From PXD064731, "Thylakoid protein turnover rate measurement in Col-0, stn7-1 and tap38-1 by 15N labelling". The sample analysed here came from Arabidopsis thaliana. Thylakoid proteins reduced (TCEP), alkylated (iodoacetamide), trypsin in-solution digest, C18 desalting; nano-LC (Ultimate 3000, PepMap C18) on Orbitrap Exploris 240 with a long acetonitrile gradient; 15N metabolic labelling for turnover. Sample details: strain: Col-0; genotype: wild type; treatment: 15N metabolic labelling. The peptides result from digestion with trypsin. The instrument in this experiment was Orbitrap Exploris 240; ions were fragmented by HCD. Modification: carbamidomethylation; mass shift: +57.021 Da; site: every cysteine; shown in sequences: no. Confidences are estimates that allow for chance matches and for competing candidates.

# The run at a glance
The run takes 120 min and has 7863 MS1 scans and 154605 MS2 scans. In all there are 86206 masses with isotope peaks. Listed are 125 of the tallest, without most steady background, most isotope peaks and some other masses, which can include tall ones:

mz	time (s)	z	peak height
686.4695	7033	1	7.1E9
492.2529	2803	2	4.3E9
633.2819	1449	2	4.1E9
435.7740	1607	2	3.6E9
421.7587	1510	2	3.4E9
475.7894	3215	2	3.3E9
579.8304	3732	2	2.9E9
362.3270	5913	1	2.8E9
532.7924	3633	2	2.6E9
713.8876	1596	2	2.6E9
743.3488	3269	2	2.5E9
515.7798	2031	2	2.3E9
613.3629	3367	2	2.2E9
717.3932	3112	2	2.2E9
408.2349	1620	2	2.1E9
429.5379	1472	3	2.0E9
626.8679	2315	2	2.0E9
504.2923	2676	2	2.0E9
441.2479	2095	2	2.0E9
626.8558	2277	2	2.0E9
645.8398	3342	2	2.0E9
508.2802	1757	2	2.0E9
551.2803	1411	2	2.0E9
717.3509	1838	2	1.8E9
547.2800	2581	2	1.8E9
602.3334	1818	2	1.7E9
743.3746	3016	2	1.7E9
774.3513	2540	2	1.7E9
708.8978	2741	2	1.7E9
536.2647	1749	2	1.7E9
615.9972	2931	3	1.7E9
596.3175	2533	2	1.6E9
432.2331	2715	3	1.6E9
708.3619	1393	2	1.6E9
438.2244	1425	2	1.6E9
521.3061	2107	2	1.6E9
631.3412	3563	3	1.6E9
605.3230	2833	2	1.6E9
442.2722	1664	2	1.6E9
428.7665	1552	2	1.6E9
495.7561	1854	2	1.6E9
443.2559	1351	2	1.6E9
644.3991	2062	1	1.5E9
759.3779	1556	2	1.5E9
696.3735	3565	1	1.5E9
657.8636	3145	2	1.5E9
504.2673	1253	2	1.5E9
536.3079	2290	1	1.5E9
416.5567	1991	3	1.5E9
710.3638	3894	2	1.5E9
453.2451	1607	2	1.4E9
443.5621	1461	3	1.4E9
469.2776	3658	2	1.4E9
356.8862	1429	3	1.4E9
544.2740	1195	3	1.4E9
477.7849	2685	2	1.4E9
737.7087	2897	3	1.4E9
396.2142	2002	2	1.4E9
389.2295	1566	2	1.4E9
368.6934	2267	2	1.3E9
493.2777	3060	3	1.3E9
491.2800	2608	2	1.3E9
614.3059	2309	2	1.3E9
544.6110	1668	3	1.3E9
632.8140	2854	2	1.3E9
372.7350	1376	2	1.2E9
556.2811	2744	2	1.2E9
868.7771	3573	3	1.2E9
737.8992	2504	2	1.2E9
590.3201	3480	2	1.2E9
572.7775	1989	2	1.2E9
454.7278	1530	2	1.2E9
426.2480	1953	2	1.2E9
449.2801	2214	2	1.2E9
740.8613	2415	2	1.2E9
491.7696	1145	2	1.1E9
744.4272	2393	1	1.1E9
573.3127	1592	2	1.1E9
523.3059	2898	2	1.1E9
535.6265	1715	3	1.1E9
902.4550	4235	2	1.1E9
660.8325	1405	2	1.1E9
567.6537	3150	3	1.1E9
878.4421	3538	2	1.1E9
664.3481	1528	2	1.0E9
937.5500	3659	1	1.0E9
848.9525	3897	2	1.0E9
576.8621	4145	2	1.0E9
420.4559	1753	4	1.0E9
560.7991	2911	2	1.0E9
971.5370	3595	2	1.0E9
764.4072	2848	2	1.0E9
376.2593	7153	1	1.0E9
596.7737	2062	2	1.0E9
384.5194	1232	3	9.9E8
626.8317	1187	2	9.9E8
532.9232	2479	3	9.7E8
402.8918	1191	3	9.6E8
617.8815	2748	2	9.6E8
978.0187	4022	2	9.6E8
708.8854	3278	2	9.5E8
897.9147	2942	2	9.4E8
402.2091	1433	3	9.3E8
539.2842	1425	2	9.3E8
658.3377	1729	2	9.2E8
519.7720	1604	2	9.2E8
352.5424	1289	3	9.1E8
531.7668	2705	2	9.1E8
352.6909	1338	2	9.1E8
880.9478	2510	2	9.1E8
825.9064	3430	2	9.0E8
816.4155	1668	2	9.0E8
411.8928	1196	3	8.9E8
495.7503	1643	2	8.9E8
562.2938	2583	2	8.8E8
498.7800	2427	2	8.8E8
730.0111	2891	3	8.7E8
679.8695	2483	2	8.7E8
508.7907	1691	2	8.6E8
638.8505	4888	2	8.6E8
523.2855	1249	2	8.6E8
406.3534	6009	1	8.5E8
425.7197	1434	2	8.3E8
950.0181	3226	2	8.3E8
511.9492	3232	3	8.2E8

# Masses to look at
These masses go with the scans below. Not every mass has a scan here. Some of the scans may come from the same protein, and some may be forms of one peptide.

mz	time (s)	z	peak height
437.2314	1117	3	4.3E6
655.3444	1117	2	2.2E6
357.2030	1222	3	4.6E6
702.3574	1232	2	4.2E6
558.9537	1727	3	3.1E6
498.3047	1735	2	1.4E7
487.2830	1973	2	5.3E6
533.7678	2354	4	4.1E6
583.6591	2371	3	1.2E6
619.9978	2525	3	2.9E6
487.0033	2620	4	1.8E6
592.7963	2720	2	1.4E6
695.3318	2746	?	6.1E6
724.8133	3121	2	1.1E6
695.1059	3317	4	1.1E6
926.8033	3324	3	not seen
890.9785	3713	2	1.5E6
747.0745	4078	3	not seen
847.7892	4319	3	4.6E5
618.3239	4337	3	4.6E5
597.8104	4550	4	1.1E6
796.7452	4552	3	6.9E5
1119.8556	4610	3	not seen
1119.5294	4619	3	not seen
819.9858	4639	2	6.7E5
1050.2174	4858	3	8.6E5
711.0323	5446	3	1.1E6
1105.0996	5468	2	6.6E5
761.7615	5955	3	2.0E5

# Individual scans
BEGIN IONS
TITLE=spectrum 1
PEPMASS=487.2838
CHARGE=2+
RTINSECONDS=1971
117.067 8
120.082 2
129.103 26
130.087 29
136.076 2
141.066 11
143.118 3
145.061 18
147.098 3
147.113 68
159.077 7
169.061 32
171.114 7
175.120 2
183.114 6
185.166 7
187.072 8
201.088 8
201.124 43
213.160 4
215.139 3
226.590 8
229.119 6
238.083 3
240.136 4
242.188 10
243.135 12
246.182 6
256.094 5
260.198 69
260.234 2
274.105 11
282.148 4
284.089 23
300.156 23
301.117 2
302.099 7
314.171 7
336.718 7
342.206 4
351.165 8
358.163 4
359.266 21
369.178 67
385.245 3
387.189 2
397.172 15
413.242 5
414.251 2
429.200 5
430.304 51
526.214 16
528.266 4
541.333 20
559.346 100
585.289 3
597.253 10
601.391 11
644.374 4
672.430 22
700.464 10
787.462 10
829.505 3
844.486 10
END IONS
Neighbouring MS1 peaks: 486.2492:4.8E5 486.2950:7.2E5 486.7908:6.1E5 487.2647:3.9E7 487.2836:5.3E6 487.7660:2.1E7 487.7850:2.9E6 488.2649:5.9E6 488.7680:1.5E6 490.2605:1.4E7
Possible identities:
#1 SGEVLEIVK, almost certain
From: hypothetical protein (AT9943_LOCUS16979, A0A7G2F1J5)
Peak identities:
147.11 y1
246.18 y2
359.27 y3
601.39 y5
700.46 y6
829.51 y7
145.06 b2
274.11 b3
129.10 y1-H2O
130.09 y1-NH3
256.09 b3-H2O
117.07 a2
342.21 int. EVL

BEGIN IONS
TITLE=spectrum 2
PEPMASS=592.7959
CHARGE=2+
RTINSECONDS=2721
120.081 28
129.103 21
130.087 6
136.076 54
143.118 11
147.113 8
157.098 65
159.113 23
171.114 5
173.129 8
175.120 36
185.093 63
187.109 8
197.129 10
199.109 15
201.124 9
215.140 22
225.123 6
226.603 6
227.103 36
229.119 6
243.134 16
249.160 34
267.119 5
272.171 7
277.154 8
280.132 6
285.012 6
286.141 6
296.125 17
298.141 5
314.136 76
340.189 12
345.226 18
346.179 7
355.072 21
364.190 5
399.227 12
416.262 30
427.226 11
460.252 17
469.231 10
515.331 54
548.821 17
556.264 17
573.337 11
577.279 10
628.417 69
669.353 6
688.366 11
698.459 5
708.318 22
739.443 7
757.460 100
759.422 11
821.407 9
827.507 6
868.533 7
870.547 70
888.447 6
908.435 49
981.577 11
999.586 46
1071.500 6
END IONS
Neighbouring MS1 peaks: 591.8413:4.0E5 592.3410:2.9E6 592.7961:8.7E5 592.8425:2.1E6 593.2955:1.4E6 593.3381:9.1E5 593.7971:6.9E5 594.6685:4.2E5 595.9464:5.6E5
Possible identities:
#1 LYSIMEICR, almost certain
From: Phragmoplastin DRP1A (DRP1A, P42697)
Peak identities:
175.12 y1
577.28 y4
708.32 y5
821.41 y6
908.44 y7
1071.50 y8
277.15 b2
364.19 b3
346.18 b3-H2O
249.16 a2
136.08 immonium Y
Probable co-eluting peptide: SPELEIVAAVR (2+, m/z 592.34): b2 185.09, b3 314.14, y3 345.23, y4 416.26, y5 515.33, b5 556.26, y6 628.42, b6 669.35, y7 757.46, y8 870.55, y9 999.59

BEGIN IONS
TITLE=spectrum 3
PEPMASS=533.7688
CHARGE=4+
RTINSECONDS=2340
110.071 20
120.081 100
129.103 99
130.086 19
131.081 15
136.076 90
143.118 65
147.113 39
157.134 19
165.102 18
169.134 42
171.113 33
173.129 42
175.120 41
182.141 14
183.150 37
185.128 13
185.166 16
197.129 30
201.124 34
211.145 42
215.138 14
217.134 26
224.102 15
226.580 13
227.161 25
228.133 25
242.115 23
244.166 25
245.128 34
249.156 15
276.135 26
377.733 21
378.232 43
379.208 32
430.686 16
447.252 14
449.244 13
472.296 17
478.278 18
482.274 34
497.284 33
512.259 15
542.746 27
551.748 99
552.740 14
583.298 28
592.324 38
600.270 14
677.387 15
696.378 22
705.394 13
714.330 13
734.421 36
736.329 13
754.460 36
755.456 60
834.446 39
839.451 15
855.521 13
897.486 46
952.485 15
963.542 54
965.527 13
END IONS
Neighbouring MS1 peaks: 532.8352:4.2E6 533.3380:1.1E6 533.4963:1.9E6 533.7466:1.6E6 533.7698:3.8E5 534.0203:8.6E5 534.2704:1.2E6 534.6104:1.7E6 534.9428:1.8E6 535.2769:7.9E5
Possible identities:
#1 EIHGDIHEGNPVEINVGFR, highly likely
From: Pentatricopeptide repeat-containing protein MRL1, chloroplastic (MRL1, Q0WLC6)
Peak identities:
175.12 y1
379.21 y3
478.28 y4
592.32 y5
705.39 y6
834.45 y7
551.75 b10^2
600.27 b11^2
714.33 b13^2
542.75 b10-H2O^2
215.14 a2
110.07 immonium H
120.08 immonium F

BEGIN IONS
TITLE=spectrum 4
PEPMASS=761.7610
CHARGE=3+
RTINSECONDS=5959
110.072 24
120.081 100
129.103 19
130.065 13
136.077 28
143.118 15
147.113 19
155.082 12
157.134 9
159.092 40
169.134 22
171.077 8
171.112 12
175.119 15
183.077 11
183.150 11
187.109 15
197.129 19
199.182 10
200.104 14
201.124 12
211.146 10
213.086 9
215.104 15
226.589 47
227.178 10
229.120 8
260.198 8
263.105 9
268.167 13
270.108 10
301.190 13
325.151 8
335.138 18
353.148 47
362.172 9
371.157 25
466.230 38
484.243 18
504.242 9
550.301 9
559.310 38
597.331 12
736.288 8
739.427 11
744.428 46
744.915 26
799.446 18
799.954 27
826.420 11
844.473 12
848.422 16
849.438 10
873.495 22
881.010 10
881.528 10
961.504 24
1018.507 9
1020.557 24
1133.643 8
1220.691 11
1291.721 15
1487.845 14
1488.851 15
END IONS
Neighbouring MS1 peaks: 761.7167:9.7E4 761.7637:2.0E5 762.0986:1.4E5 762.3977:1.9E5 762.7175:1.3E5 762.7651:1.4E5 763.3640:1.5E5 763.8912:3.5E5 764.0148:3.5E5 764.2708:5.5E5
Possible identities:
#1 [Gln->pyro-Glu]-QASTLLAQPVASLFHFSLTLR, almost certain
From: UDP-glucose:glycoprotein glucosyltransferase (UGGT, Q0WL80)
Peak identities:
175.12 y1
873.50 y7
1020.56 y8
1133.64 y9
1220.69 y10
1291.72 y11
1487.85 y13
744.43 y13^2
183.08 b2
270.11 b3
371.16 b4
484.24 b5
597.33 b6
799.45 y14-H2O^2
353.15 b4-H2O
466.23 b5-H2O
155.08 a2
143.12 int. VA-CO
169.13 int. PV-CO
171.11 int. VA
197.13 int. PV
199.18 int. LL-CO
200.10 int. AQ
201.12 int. SL
227.18 int. LL
268.17 int. PVA
110.07 immonium H
120.08 immonium F
799.95 y14-H2O^2 M+1
1488.85 y13 M+1

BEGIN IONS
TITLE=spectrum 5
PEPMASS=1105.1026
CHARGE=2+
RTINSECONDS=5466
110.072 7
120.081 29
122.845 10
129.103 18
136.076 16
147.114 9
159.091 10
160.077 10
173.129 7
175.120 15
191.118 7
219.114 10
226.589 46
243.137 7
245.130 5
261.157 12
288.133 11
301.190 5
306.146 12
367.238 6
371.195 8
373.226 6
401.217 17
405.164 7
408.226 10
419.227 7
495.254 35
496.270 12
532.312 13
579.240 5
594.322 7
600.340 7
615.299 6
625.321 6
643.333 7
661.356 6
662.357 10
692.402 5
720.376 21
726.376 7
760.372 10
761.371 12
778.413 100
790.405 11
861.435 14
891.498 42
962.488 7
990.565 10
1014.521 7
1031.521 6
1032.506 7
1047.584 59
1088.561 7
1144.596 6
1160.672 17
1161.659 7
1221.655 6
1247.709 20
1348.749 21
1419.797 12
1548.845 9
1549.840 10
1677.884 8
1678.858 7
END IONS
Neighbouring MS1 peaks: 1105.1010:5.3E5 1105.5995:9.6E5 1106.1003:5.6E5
Possible identities:
#1 AFSLLEEATSLGVLPSVSFNK, almost certain
From: Pentatricopeptide repeat-containing protein MRL1, chloroplastic (MRL1, Q0WLC6)
Peak identities:
147.11 y1
261.16 y2
408.23 y3
495.25 y4
594.32 y5
778.41 y7
891.50 y8
990.57 y9
1047.58 y10
1160.67 y11
1247.71 y12
1348.75 y13
1419.80 y14
1548.85 y15
1677.88 y16
219.11 b2
306.15 b3
419.23 b4
532.31 b5
661.36 b6
790.41 b7
861.44 b8
962.49 b9
129.10 y1-H2O
288.13 b3-H2O
401.22 b4-H2O
1031.52 b10-H2O
1144.60 b11-H2O
191.12 a2
367.24 int. GVLP
371.20 int. PSVS
120.08 immonium F
1549.84 y15 M+1

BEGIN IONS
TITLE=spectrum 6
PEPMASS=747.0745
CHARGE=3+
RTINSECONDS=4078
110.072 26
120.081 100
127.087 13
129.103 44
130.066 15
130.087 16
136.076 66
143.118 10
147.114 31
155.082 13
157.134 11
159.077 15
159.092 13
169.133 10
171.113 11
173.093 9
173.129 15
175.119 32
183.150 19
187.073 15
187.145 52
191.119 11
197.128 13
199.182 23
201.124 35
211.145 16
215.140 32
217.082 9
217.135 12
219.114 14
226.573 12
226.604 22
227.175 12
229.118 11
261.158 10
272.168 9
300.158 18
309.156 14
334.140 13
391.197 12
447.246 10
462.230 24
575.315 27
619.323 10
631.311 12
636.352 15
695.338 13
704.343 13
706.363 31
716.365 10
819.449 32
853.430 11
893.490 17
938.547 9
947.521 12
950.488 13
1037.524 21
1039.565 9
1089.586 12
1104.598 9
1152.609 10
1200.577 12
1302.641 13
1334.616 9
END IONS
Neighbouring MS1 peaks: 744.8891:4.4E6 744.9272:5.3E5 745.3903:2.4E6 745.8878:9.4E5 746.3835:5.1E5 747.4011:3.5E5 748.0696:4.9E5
Possible identities:
#1 TLGLKPNTITYSMLMLASER, almost certain
From: Pentatricopeptide repeat-containing protein MRL1, chloroplastic (MRL1, Q0WLC6)
Peak identities:
175.12 y1
391.20 y3
462.23 y4
575.32 y5
706.36 y6
819.45 y7
950.49 y8
1037.52 y9
1200.58 y10
215.14 b2
272.17 b3
197.13 b2-H2O
636.35 b12-H2O^2
187.15 a2
136.08 immonium Y

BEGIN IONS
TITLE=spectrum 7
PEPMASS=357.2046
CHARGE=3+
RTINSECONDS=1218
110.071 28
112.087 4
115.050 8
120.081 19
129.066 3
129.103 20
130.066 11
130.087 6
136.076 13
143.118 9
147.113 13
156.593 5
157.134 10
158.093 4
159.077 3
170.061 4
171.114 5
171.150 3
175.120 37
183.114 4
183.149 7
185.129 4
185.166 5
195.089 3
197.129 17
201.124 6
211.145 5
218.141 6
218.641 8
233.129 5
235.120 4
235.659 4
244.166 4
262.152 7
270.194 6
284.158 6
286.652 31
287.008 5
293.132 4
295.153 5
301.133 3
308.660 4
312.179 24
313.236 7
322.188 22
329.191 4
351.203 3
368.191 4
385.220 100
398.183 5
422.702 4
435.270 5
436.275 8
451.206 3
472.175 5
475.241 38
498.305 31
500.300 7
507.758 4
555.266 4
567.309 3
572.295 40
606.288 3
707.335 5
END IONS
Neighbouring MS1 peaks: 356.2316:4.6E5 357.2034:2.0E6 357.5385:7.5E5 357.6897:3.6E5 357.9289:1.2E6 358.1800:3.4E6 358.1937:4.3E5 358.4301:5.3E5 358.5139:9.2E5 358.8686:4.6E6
Possible identities:
#1 RLDIPYHR, almost certain
From: Pentatricopeptide repeat-containing protein MRL1, chloroplastic (MRL1, Q0WLC6)
Peak identities:
175.12 y1
312.18 y2
156.59 y2^2
475.24 y3
572.30 y4
286.65 y4^2
270.19 b2
385.22 b3
498.31 b4
158.09 y1-NH3
295.15 y2-NH3
555.27 y4-NH3
368.19 b3-NH3
351.20 parent-H2O^3
183.15 int. IP-CO
211.15 int. IP
398.18 int. PYH
110.07 immonium H
112.09 immonium R-NH3
136.08 immonium Y

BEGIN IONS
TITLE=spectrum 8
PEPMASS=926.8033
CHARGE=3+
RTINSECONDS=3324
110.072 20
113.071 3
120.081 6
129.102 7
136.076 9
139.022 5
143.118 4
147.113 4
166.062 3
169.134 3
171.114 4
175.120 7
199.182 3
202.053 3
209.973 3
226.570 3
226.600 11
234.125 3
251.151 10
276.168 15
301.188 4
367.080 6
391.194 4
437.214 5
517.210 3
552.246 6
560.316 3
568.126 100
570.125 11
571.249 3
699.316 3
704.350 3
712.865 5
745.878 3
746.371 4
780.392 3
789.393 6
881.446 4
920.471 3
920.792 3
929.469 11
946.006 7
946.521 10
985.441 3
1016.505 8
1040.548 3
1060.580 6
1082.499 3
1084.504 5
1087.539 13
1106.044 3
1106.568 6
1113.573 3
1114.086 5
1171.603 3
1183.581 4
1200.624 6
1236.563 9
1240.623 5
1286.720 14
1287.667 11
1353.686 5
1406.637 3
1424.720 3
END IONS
Possible identities:
#1 GLEHDFSQAVVGIHSIASPQVVDDTR via the M+1 peak, almost certain
From: Pentatricopeptide repeat-containing protein MRL1, chloroplastic (MRL1, Q0WLC6)
Peak identities:
175.12 y1
276.17 y2
391.19 y3
704.35 y6
929.47 y8
1016.51 y9
1087.54 y10
1200.62 y11
1287.67 y12
1424.72 y13
712.87 y13^2
1113.57 y21^2
171.11 b2
437.21 b4
552.25 b5
699.32 b6
985.44 b9
1084.50 b10
1183.58 b11
1353.69 b13
745.88 b14^2
789.39 b15^2
881.45 b17^2
780.39 b15-H2O^2
143.12 a2
920.47 parent-H2O^3
920.79 parent-NH3^3
110.07 immonium H
120.08 immonium F

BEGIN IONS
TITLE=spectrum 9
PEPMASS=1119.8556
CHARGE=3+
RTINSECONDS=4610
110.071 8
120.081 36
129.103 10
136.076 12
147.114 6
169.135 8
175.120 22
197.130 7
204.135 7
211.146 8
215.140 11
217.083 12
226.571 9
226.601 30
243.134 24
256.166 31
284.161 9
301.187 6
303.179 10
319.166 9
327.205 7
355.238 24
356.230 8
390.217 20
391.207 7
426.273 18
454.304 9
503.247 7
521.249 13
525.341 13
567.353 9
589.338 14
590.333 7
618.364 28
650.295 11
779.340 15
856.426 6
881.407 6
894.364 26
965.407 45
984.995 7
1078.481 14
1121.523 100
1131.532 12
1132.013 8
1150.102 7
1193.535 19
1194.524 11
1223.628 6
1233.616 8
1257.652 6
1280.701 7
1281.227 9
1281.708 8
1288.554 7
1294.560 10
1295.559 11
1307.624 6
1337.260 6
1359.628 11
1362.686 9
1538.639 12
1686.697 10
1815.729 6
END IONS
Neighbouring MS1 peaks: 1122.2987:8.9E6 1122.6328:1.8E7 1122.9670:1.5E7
Possible identities:
#1 GVVVVAYATDGNSPVLEFDETDIADEEMSQR via the M+1 peak, highly likely
#2 GVVVVAYATDGN[Deamidated]SPVLEFDETDIADEEMSQR, less likely
The 1 Da shift has two readings: isotope or deamidation.
From: hypothetical protein (AT9943_LOCUS16979, A0A7G2F1J5)
Peak identities (first sequence):
175.12 y1
303.18 y2
390.22 y3
521.25 y4
650.30 y5
779.34 y6
894.36 y7
965.41 y8
1078.48 y9
1294.56 y11
1538.64 y13
256.17 b3
355.24 b4
454.30 b5
525.34 b6
1233.62 b13
503.25 y4-H2O
129.10 a2
284.16 int. SPV
120.08 immonium F
136.08 immonium Y
1295.56 y11 M+1

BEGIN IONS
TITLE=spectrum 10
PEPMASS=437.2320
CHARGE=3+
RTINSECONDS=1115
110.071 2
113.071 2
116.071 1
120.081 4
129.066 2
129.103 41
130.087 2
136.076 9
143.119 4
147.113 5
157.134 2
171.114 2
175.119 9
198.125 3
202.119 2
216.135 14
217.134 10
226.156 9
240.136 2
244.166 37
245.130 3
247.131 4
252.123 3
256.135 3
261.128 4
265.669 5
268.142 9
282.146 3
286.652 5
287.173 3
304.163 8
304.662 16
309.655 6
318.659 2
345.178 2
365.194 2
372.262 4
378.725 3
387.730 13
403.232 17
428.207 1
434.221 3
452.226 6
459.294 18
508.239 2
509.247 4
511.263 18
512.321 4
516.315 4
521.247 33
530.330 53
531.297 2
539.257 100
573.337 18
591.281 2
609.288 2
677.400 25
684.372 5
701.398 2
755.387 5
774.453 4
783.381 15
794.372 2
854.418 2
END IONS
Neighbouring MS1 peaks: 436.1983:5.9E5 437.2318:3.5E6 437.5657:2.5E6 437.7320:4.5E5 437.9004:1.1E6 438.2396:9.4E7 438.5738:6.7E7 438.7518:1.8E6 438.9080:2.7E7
Possible identities:
#1 SKEYTQGLVER, almost certain
From: hypothetical protein (AT9943_LOCUS16979, A0A7G2F1J5)
Peak identities:
175.12 y1
304.16 y2
403.23 y3
202.12 y3^2
516.32 y4
573.34 y5
287.17 y5^2
701.40 y6
216.14 b2
345.18 b3
508.24 b4
609.29 b5
794.37 b7
684.37 y6-NH3
198.13 b2-H2O
591.28 b5-H2O
136.08 immonium Y

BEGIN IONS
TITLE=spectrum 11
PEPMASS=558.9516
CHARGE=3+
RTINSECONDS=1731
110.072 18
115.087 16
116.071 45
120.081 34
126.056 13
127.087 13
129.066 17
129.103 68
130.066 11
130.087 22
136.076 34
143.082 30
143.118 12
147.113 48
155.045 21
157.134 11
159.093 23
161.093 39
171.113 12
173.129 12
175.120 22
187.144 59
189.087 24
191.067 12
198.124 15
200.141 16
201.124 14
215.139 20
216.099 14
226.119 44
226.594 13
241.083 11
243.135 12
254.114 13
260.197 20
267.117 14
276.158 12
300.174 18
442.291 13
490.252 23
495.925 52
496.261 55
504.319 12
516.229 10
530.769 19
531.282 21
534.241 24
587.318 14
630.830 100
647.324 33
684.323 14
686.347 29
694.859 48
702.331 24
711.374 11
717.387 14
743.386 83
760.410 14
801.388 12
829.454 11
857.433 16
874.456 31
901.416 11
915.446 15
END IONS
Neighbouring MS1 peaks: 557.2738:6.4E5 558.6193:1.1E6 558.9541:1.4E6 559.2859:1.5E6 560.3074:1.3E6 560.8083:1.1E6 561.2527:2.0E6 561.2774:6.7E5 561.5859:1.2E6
Possible identities:
#1 KVEEESVNLLEEEK, almost certain
From: Pentatricopeptide repeat-containing protein MRL1, chloroplastic (MRL1, Q0WLC6)
Peak identities:
147.11 y1
276.16 y2
534.24 y4
647.32 y5
760.41 y6
874.46 y7
702.33 b6
801.39 b7
915.45 b8
129.10 y1-H2O
130.09 y1-NH3
130.07 y2-NH3^2
516.23 y4-H2O
743.39 y6-NH3
857.43 y7-NH3
684.32 b6-H2O

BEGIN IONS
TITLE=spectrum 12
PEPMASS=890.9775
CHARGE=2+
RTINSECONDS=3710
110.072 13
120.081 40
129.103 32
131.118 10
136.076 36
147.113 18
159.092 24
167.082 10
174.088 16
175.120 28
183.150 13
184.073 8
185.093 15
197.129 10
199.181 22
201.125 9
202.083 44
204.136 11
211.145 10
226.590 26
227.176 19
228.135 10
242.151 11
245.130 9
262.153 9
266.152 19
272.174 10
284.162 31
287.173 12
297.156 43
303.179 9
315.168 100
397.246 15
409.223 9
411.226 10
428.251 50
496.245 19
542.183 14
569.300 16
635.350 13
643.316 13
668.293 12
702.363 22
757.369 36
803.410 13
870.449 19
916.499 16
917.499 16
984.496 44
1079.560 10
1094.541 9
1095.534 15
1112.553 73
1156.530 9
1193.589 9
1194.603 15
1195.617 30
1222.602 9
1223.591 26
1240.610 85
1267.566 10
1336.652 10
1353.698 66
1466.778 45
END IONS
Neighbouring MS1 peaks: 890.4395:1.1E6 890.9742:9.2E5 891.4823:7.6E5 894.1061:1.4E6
Possible identities:
#1 NSILLQQNINFSFSR, almost certain
From: Cytochrome c biogenesis protein CcsA (ccsA, P56770)
Peak identities:
175.12 y1
262.15 y2
409.22 y3
643.32 y5
757.37 y6
870.45 y7
984.50 y8
1112.55 y9
1240.61 y10
1353.70 y11
1466.78 y12
202.08 b2
315.17 b3
428.25 b4
1094.54 y9-H2O
1095.53 y9-NH3
1222.60 y10-H2O
1223.59 y10-NH3
184.07 b2-H2O
297.16 b3-H2O
411.23 b4-NH3
174.09 a2
287.17 a3
199.18 int. IL-CO
201.13 int. SI
227.18 int. IL
228.14 int. NI
242.15 int. LQ
120.08 immonium F

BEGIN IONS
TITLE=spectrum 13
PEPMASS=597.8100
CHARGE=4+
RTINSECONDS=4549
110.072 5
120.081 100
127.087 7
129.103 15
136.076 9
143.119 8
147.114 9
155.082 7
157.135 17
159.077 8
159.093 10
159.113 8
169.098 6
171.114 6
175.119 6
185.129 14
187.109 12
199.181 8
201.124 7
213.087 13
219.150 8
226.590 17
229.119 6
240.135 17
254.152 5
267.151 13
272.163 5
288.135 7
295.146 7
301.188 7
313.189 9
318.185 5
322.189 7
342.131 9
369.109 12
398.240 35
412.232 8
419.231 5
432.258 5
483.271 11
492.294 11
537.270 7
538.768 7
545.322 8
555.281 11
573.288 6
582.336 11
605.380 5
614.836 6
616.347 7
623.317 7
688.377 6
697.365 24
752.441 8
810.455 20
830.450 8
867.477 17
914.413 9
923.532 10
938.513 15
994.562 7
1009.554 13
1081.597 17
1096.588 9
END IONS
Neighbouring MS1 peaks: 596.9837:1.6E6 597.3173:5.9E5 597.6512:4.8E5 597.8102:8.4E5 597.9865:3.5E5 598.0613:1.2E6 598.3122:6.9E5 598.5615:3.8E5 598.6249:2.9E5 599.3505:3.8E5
Possible identities:
#1 EKDVTPDEVFFSALIDVAGHAK, almost certain
From: Pentatricopeptide repeat-containing protein MRL1, chloroplastic (MRL1, Q0WLC6)
Peak identities:
147.11 y1
412.23 y4
483.27 y5
582.34 y6
697.37 y7
810.46 y8
923.53 y9
994.56 y10
1081.60 y11
614.84 y12^2
688.38 y13^2
573.29 b5
914.41 b8
129.10 y1-H2O
201.12 y2-NH3
240.14 b2-H2O
555.28 b5-H2O
254.15 int. SAL-H2O
272.16 int. SAL
342.13 int. PDE
419.23 int. FSAL
110.07 immonium H
120.08 immonium F
Probable co-eluting peptide: VSAADFLGIFR (2+, m/z 598.33): y1 175.12, b2 187.11, y2 322.19, y4 492.29, y5 605.38, y7 867.48, y8 938.51, y9 1009.55, y10 1096.59

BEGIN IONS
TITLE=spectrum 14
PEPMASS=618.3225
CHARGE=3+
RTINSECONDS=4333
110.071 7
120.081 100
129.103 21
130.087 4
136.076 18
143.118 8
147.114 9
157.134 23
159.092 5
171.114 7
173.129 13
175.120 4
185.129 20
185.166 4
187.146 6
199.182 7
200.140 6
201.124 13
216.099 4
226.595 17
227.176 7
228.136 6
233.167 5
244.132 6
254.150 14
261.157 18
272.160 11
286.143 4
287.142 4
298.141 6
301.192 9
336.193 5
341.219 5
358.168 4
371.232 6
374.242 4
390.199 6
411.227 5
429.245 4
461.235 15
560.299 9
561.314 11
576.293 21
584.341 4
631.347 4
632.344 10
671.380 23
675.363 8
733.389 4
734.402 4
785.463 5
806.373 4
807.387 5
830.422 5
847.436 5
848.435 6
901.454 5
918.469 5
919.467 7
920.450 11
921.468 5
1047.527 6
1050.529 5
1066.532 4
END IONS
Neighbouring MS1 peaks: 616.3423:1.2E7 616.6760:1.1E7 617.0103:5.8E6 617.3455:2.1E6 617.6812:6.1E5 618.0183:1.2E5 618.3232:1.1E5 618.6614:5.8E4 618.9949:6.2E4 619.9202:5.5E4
Possible identities:
#1 IGSNVLSYVNMVCAGLR, almost certain
From: Phragmoplastin DRP1A (DRP1A, P42697) (or a close relative)
Peak identities:
175.12 y1
576.29 y5
675.36 y6
920.45 y8
171.11 b2
584.34 b6
671.38 b7
143.12 a2
136.08 immonium Y

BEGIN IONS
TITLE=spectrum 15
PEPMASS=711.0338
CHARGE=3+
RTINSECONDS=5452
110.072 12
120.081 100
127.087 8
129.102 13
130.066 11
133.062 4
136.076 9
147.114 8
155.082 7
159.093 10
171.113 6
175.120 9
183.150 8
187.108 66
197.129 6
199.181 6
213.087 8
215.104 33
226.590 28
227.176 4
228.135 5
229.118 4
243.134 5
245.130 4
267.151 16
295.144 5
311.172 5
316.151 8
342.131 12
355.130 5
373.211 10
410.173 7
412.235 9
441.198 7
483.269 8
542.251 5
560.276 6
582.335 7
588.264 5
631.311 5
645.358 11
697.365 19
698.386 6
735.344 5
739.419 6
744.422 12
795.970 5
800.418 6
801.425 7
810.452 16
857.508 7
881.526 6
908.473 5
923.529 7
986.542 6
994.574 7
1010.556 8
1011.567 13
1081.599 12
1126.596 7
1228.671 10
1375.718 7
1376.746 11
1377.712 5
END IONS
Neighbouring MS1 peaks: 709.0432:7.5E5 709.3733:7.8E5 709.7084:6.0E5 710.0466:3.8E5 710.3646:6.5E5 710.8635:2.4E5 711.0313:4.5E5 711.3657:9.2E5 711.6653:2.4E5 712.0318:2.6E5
Against scan 13, the neutral mass is about 257.13 Da lighter. The peaks in common include that scan's y4, y5, y6, y7, y8, y9, y10 and y11. Shifted by that mass: that scan's b5 to 316.15 (b3 here).
Possible identities:
#1 DVTPDEVFFSALIDVAGHAK, almost certain
From: Pentatricopeptide repeat-containing protein MRL1, chloroplastic (MRL1, Q0WLC6)
Peak identities:
147.11 y1
412.24 y4
483.27 y5
582.34 y6
697.37 y7
810.45 y8
923.53 y9
994.57 y10
1081.60 y11
1228.67 y12
1375.72 y13
908.47 y17^2
215.10 b2
316.15 b3
129.10 y1-H2O
187.11 a2
171.11 int. VA
199.18 int. LI-CO
213.09 int. PD
227.18 int. LI
228.14 int. VAG
229.12 int. EV
342.13 int. PDE
441.20 int. PDEV
588.26 int. PDEVF
110.07 immonium H
120.08 immonium F
Probable co-eluting peptide: FFDPLGLAADPEK (2+, m/z 710.36): b2 295.14, y3 373.21, b3 410.17, y8 800.42, y10 1010.56

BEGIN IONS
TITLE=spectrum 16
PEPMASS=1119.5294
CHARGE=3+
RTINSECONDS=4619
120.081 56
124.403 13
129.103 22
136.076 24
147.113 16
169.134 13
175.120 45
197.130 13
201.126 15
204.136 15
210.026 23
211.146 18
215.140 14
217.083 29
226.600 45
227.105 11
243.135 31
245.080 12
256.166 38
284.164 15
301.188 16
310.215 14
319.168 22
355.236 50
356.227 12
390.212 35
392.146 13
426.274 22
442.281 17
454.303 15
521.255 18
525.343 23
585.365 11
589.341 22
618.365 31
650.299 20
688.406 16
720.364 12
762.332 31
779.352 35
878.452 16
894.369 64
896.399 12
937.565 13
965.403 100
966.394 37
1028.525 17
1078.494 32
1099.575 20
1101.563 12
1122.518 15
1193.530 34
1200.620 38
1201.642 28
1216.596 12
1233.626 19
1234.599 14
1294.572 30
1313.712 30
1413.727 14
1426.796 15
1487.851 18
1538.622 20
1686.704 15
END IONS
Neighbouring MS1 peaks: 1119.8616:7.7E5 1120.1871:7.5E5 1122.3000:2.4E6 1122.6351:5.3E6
Possible identities:
#1 GVVVVAYATDGNSPVLEFDETDIADEEMSQR, almost certain
From: hypothetical protein (AT9943_LOCUS16979, A0A7G2F1J5)
Peak identities:
175.12 y1
390.21 y3
521.26 y4
650.30 y5
779.35 y6
894.37 y7
965.40 y8
1078.49 y9
1193.53 y10
1294.57 y11
1538.62 y13
256.17 b3
355.24 b4
454.30 b5
525.34 b6
688.41 b7
1233.63 b13
1216.60 b13-NH3
129.10 a2
169.13 int. PV-CO
197.13 int. PV
215.14 int. LE-CO
217.08 int. TD
243.14 int. LE
245.08 int. DE
284.16 int. SPV
310.22 int. PVL
392.15 int. EFD
120.08 immonium F
136.08 immonium Y

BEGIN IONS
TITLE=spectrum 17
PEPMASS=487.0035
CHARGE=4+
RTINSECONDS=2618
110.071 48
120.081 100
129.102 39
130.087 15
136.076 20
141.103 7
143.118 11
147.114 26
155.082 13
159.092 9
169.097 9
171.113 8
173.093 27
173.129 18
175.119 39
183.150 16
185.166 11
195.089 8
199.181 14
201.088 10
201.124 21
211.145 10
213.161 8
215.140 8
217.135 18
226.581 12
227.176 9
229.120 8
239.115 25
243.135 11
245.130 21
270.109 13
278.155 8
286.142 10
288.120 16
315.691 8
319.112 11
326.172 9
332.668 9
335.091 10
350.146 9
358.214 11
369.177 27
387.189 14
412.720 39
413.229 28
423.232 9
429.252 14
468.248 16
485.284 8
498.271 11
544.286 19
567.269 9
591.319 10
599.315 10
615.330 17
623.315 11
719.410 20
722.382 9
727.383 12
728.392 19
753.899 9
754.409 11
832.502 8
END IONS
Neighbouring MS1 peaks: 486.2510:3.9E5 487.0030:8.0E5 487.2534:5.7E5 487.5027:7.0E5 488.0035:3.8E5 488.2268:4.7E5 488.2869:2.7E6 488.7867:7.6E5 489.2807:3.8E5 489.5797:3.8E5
Possible identities:
#1 AETHPIDPDHISIGALMK, highly likely
From: Pentatricopeptide repeat-containing protein MRL1, chloroplastic (MRL1, Q0WLC6)
Peak identities:
147.11 y1
278.16 y2
719.41 y7
832.50 y8
485.28 y9^2
591.32 y11^2
753.90 y14^2
201.09 b2
129.10 y1-H2O
130.09 y1-NH3
173.09 a2
110.07 immonium H

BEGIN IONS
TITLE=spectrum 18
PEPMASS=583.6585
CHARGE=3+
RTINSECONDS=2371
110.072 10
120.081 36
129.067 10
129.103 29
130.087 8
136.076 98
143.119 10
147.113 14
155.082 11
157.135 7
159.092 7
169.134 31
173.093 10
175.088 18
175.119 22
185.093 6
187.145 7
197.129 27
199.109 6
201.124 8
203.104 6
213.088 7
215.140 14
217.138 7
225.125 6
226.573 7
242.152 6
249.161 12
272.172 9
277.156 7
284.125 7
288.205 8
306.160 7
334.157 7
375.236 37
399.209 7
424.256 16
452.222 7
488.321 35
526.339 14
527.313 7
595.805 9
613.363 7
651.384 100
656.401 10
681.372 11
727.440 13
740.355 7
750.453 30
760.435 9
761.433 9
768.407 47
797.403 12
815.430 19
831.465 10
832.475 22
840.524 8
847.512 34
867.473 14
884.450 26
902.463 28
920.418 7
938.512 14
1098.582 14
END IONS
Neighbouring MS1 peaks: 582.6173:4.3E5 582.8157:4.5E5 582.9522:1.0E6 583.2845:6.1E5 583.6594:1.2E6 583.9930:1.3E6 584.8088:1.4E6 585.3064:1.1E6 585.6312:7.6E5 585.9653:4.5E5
Possible identities:
#1 KLANVSSDSPVYLSLR, almost certain
From: hypothetical protein (AT9943_LOCUS16979, A0A7G2F1J5)
Peak identities:
175.12 y1
288.21 y2
375.24 y3
488.32 y4
651.38 y5
750.45 y6
847.51 y7
424.26 y7^2
526.34 b5
613.36 b6
815.43 b8
902.46 b9
1098.58 b11
399.21 b8-H2O^2
884.45 b9-H2O
169.13 int. PV-CO
185.09 int. SP
197.13 int. PV
201.12 int. LS
249.16 int. YL-CO
277.16 int. YL
136.08 immonium Y

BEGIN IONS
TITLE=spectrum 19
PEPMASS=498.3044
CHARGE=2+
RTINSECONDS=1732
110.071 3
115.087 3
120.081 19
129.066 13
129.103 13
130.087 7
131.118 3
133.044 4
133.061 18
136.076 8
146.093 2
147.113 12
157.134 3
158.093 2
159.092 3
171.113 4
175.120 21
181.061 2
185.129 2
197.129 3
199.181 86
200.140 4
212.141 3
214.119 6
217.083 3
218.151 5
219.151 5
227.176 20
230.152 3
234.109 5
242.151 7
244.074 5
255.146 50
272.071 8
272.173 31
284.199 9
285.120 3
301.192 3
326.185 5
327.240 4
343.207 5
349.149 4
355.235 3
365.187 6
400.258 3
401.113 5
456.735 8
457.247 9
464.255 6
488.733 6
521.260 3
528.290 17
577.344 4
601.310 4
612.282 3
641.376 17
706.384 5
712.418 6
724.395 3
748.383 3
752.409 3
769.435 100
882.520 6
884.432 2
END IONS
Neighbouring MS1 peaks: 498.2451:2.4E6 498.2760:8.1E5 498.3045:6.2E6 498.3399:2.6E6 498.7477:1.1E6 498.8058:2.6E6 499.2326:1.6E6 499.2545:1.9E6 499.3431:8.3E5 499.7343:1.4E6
Possible identities:
#1 LIGALANPAR, almost certain
From: hypothetical protein (AT9943_LOCUS16979, A0A7G2F1J5)
Peak identities:
175.12 y1
343.21 y3
528.29 y5
641.38 y6
712.42 y7
769.44 y8
882.52 y9
227.18 b2
284.20 b3
355.24 b4
158.09 y1-NH3
326.19 y3-NH3
752.41 y8-NH3
199.18 a2
327.24 a4
129.07 int. GA
157.13 int. AL-CO
171.11 int. IG
185.13 int. AL
242.15 int. IGA

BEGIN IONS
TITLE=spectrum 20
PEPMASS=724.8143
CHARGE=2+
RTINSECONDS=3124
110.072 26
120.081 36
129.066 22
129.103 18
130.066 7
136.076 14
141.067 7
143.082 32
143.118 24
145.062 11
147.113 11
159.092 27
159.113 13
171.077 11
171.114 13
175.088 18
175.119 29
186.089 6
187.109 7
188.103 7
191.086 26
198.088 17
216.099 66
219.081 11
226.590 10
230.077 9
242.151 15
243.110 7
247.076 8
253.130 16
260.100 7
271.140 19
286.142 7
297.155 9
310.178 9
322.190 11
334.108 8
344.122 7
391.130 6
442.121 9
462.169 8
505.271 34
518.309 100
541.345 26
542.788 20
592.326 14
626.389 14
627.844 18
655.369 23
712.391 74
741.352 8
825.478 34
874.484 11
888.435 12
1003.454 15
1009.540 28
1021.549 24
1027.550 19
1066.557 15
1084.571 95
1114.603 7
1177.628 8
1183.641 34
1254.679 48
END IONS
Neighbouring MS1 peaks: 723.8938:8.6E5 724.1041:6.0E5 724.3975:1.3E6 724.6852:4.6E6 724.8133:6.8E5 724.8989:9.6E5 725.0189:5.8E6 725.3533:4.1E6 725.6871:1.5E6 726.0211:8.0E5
Possible identities:
#1 SGDWDFACSIYK, highly likely
From: Pentatricopeptide repeat-containing protein MRL1, chloroplastic (MRL1, Q0WLC6)
Peak identities:
147.11 y1
310.18 y2
741.35 y6
888.44 y7
1003.45 y8
145.06 b2
129.10 y1-H2O
120.08 immonium F
136.08 immonium Y
159.09 immonium W

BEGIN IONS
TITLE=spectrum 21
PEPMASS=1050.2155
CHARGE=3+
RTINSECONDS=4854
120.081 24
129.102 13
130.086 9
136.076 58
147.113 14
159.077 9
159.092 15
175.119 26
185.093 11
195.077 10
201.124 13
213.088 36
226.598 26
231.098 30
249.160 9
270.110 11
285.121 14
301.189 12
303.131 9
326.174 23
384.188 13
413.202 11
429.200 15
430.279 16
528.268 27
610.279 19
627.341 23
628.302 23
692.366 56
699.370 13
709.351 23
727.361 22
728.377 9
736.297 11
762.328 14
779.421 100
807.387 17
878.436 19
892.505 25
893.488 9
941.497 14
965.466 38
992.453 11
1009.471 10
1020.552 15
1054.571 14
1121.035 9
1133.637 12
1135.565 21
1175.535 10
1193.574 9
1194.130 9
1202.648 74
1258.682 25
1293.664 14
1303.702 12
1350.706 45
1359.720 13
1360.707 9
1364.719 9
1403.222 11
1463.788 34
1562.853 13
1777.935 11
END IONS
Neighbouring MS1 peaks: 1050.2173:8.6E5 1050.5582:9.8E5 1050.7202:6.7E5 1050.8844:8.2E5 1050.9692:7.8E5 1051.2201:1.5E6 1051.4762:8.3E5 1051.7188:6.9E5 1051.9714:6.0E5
Possible identities:
#1 ETISGGTVPTTEVVSQVLGCLQLPHDAALR, almost certain
From: Pentatricopeptide repeat-containing protein MRL1, chloroplastic (MRL1, Q0WLC6)
Peak identities:
175.12 y1
430.28 y4
779.42 y7
892.51 y8
1020.55 y9
1133.64 y10
1293.66 y11
1350.71 y12
1463.79 y13
1562.85 y14
1777.94 y16
1202.65 y22^2
1359.72 y26^2
1403.22 y27^2
231.10 b2
1194.13 y22-NH3^2
213.09 b2-H2O
326.17 b3-H2O
413.20 b4-H2O
628.30 b7-H2O
727.36 b8-H2O
159.08 int. GT
201.12 int. IS
303.13 int. SGGT
429.20 int. PTTE
528.27 int. PTTEV
627.34 int. PTTEVV

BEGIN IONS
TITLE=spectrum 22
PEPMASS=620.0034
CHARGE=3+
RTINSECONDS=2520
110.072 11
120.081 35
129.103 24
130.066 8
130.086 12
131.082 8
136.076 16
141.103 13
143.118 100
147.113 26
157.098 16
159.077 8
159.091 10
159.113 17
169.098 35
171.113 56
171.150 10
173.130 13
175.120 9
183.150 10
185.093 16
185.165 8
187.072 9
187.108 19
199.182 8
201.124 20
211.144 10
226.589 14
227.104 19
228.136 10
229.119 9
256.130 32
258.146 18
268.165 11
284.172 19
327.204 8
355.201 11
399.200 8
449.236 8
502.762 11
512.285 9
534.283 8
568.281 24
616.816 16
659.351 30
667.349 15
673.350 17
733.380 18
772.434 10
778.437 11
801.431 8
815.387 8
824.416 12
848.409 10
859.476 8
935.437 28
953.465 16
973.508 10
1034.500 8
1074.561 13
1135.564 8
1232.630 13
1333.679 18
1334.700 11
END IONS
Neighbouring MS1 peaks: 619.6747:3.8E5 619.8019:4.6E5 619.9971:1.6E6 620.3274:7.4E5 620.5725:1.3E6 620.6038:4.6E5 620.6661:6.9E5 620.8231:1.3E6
Possible identities:
#1 AVSPAVTSATNSLFLDHK, highly likely
From: Pentatricopeptide repeat-containing protein MRL1, chloroplastic (MRL1, Q0WLC6)
Peak identities:
147.11 y1
284.17 y2
399.20 y3
512.29 y4
659.35 y5
772.43 y6
859.48 y7
973.51 y8
1074.56 y9
1232.63 y11
616.82 y11^2
1333.68 y12
667.35 y12^2
534.28 y15^3
171.11 b2
258.15 b3
355.20 b4
129.10 y1-H2O
130.09 y1-NH3
143.12 a2
327.20 a4
131.08 int. SA-CO
141.10 int. PA-CO
157.10 int. SP-CO
159.08 int. SA
159.11 int. VS-CO
169.10 int. PA
173.13 int. VT-CO
185.09 int. SP
187.11 int. VS
201.12 int. VT
229.12 int. LD
256.13 int. SPA
268.17 int. PAV
110.07 immonium H
120.08 immonium F

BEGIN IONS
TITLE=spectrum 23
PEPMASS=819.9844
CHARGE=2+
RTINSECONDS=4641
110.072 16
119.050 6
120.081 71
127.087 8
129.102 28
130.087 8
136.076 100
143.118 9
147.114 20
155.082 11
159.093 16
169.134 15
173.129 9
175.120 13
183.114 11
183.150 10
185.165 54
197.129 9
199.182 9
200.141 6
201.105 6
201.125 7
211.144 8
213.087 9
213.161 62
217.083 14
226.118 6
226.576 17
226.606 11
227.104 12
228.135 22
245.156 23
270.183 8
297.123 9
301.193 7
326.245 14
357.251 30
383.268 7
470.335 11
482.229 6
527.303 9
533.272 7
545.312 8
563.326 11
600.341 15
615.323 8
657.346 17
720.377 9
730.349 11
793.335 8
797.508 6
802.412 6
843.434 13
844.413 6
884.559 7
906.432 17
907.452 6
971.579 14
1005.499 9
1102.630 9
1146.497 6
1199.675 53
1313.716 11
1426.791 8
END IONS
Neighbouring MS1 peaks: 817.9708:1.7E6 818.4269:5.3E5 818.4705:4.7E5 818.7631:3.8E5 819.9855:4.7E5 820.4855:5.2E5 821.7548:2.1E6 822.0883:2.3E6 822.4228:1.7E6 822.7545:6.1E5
Possible identities:
#1 IVLNPMSSLVDIPLK, almost certain
From: UDP-glucose:glycoprotein glucosyltransferase (UGGT, Q0WL80)
Peak identities:
147.11 y1
357.25 y3
470.34 y4
797.51 y7
971.58 y9
1102.63 y10
1199.68 y11
600.34 y11^2
1313.72 y12
1426.79 y13
213.16 b2
326.25 b3
129.10 y1-H2O
130.09 y1-NH3
185.17 a2
615.32 int. PMSSLV

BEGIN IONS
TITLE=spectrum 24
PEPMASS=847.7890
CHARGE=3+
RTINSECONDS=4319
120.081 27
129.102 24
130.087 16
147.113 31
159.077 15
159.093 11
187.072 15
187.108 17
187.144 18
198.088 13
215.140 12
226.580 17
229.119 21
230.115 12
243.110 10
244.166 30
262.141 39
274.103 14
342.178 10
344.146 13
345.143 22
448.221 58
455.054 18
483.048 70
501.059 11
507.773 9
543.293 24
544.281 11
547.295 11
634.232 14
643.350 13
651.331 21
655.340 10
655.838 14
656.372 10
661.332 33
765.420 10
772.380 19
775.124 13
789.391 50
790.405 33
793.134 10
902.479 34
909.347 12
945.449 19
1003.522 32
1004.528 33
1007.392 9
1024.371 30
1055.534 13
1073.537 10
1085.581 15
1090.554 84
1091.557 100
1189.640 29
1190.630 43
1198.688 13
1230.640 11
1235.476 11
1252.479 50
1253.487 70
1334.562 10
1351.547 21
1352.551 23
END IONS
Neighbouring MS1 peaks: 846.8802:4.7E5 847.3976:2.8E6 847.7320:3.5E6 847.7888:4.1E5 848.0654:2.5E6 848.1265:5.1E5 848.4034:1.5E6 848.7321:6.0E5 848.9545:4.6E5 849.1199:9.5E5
Possible identities:
#1 LRPTISTMNALITALCEGNQLPK, highly likely
From: Pentatricopeptide repeat-containing protein MRL1, chloroplastic (MRL1, Q0WLC6)
Peak identities:
147.11 y1
244.17 y2
656.37 y6
945.45 y8
507.77 b9^2
1085.58 b10
543.29 b10^2
129.10 y1-H2O
130.09 y1-NH3
Probable co-eluting peptide: ASGESSDSSTDLDVVSTIQNVWDK (3+, m/z 847.40): b2 159.08, y2 262.14, b4 345.14, y3 448.22, b7 634.23, y5 661.33, y6 789.39, y7 902.48, b10 909.35, y8 1003.52, b11 1024.37, y9 1090.55, b13 1252.48, b14 1351.55

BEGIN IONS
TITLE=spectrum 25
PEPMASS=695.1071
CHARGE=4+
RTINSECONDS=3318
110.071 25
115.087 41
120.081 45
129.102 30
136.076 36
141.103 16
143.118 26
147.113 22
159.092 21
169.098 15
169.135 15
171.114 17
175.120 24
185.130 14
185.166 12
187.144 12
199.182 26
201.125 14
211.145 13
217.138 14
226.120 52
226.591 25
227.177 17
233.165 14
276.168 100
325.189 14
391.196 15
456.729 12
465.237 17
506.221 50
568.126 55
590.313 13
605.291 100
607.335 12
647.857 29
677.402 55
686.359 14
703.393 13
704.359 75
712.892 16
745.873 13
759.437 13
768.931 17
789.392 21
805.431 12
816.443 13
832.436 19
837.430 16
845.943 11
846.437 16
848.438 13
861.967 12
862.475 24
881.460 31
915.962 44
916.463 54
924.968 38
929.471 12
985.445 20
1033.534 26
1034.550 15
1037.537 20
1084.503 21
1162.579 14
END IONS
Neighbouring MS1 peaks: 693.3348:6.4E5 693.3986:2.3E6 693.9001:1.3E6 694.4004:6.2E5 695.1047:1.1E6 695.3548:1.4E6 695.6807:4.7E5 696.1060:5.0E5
Possible identities:
#1 GLEHDFSQAVVGIHSIASPQVVDDTR, almost certain
From: Pentatricopeptide repeat-containing protein MRL1, chloroplastic (MRL1, Q0WLC6)
Peak identities:
175.12 y1
276.17 y2
391.20 y3
506.22 y4
605.29 y5
704.36 y6
929.47 y8
465.24 y8^2
171.11 b2
985.45 b9
1084.50 b10
745.87 b14^2
789.39 b15^2
845.94 b16^2
881.46 b17^2
924.97 b18^2
1037.54 b20^2
686.36 y6-H2O
456.73 y8-NH3^2
1162.58 y22-NH3^2
837.43 b16-NH3^2
915.96 b18-H2O^2
916.46 b18-NH3^2
143.12 a2
185.13 int. IA
201.13 int. SI
226.12 int. PQ
325.19 int. PQV
110.07 immonium H
120.08 immonium F
846.44 b16^2 M+1

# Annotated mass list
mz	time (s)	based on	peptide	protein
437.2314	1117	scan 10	SKEYTQGLVER	hypothetical protein (A0A7G2F1J5)
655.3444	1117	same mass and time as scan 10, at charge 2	SKEYTQGLVER	hypothetical protein (A0A7G2F1J5)
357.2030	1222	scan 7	RLDIPYHR	MRL1
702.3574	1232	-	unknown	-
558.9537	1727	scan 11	KVEEESVNLLEEEK	MRL1
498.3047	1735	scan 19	LIGALANPAR	hypothetical protein (A0A7G2F1J5)
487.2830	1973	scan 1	SGEVLEIVK	hypothetical protein (A0A7G2F1J5)
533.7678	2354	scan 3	EIHGDIHEGNPVEINVGFR	MRL1
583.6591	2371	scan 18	KLANVSSDSPVYLSLR	hypothetical protein (A0A7G2F1J5)
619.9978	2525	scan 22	AVSPAVTSATNSLFLDHK	MRL1
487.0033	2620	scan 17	AETHPIDPDHISIGALMK	MRL1
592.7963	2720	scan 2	LYSIMEICR	DRP1A
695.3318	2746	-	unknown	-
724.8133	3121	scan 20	SGDWDFACSIYK	MRL1
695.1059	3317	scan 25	GLEHDFSQAVVGIHSIASPQVVDDTR	MRL1
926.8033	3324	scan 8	GLEHDFSQAVVGIHSIASPQVVDDTR via the M+1 peak	MRL1
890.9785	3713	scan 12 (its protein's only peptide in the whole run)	NSILLQQNINFSFSR	ccsA (rests on one peptide)
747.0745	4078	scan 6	TLGLKPNTITYSMLMLASER	MRL1
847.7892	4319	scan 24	LRPTISTMNALITALCEGNQLPK	MRL1
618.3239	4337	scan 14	IGSNVLSYVNMVCAGLR	DRP1A (or a close relative)
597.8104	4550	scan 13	EKDVTPDEVFFSALIDVAGHAK	MRL1
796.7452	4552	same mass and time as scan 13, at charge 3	EKDVTPDEVFFSALIDVAGHAK	MRL1
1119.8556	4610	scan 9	GVVVVAYATDGNSPVLEFDETDIADEEMSQR via the M+1 peak	hypothetical protein (A0A7G2F1J5)
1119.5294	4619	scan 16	GVVVVAYATDGNSPVLEFDETDIADEEMSQR	hypothetical protein (A0A7G2F1J5)
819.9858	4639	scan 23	IVLNPMSSLVDIPLK	UGGT
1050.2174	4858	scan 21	ETISGGTVPTTEVVSQVLGCLQLPHDAALR	MRL1
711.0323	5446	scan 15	DVTPDEVFFSALIDVAGHAK	MRL1
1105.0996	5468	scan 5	AFSLLEEATSLGVLPSVSFNK	MRL1
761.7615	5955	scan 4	[Gln->pyro-Glu]-QASTLLAQPVASLFHFSLTLR	UGGT

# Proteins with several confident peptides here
- Scans 1, 9, 10, 16, 18 and 19: 5 peptides of hypothetical protein (AT9943_LOCUS16979, A0A7G2F1J5). These scans cover residues 293-311, 389-430 and 454-469 of its 509 residues.
- Scans 2 and 14: 2 peptides of Phragmoplastin DRP1A (DRP1A, P42697). These scans cover residues 332-340 and 521-537 of its 610 residues. 1 of the peptides could also come from a close relative.
- Scans 3, 5, 6, 7, 8, 11, 13, 15, 17, 20, 21, 22, 24 and 25: 13 peptides of Pentatricopeptide repeat-containing protein MRL1, chloroplastic (MRL1, Q0WLC6). These scans cover residues 125-157, 231-256, 304-321, 600-617, 657-668, 672-693, 745-767, 777-796, 867-896, 929-949 and 1024-1031 of its 1089 residues.
- Scans 4 and 23: 2 peptides of UDP-glucose:glycoprotein glucosyltransferase (UGGT, Q0WL80). These scans cover residues 92-112 and 1046-1060 of its 1613 residues.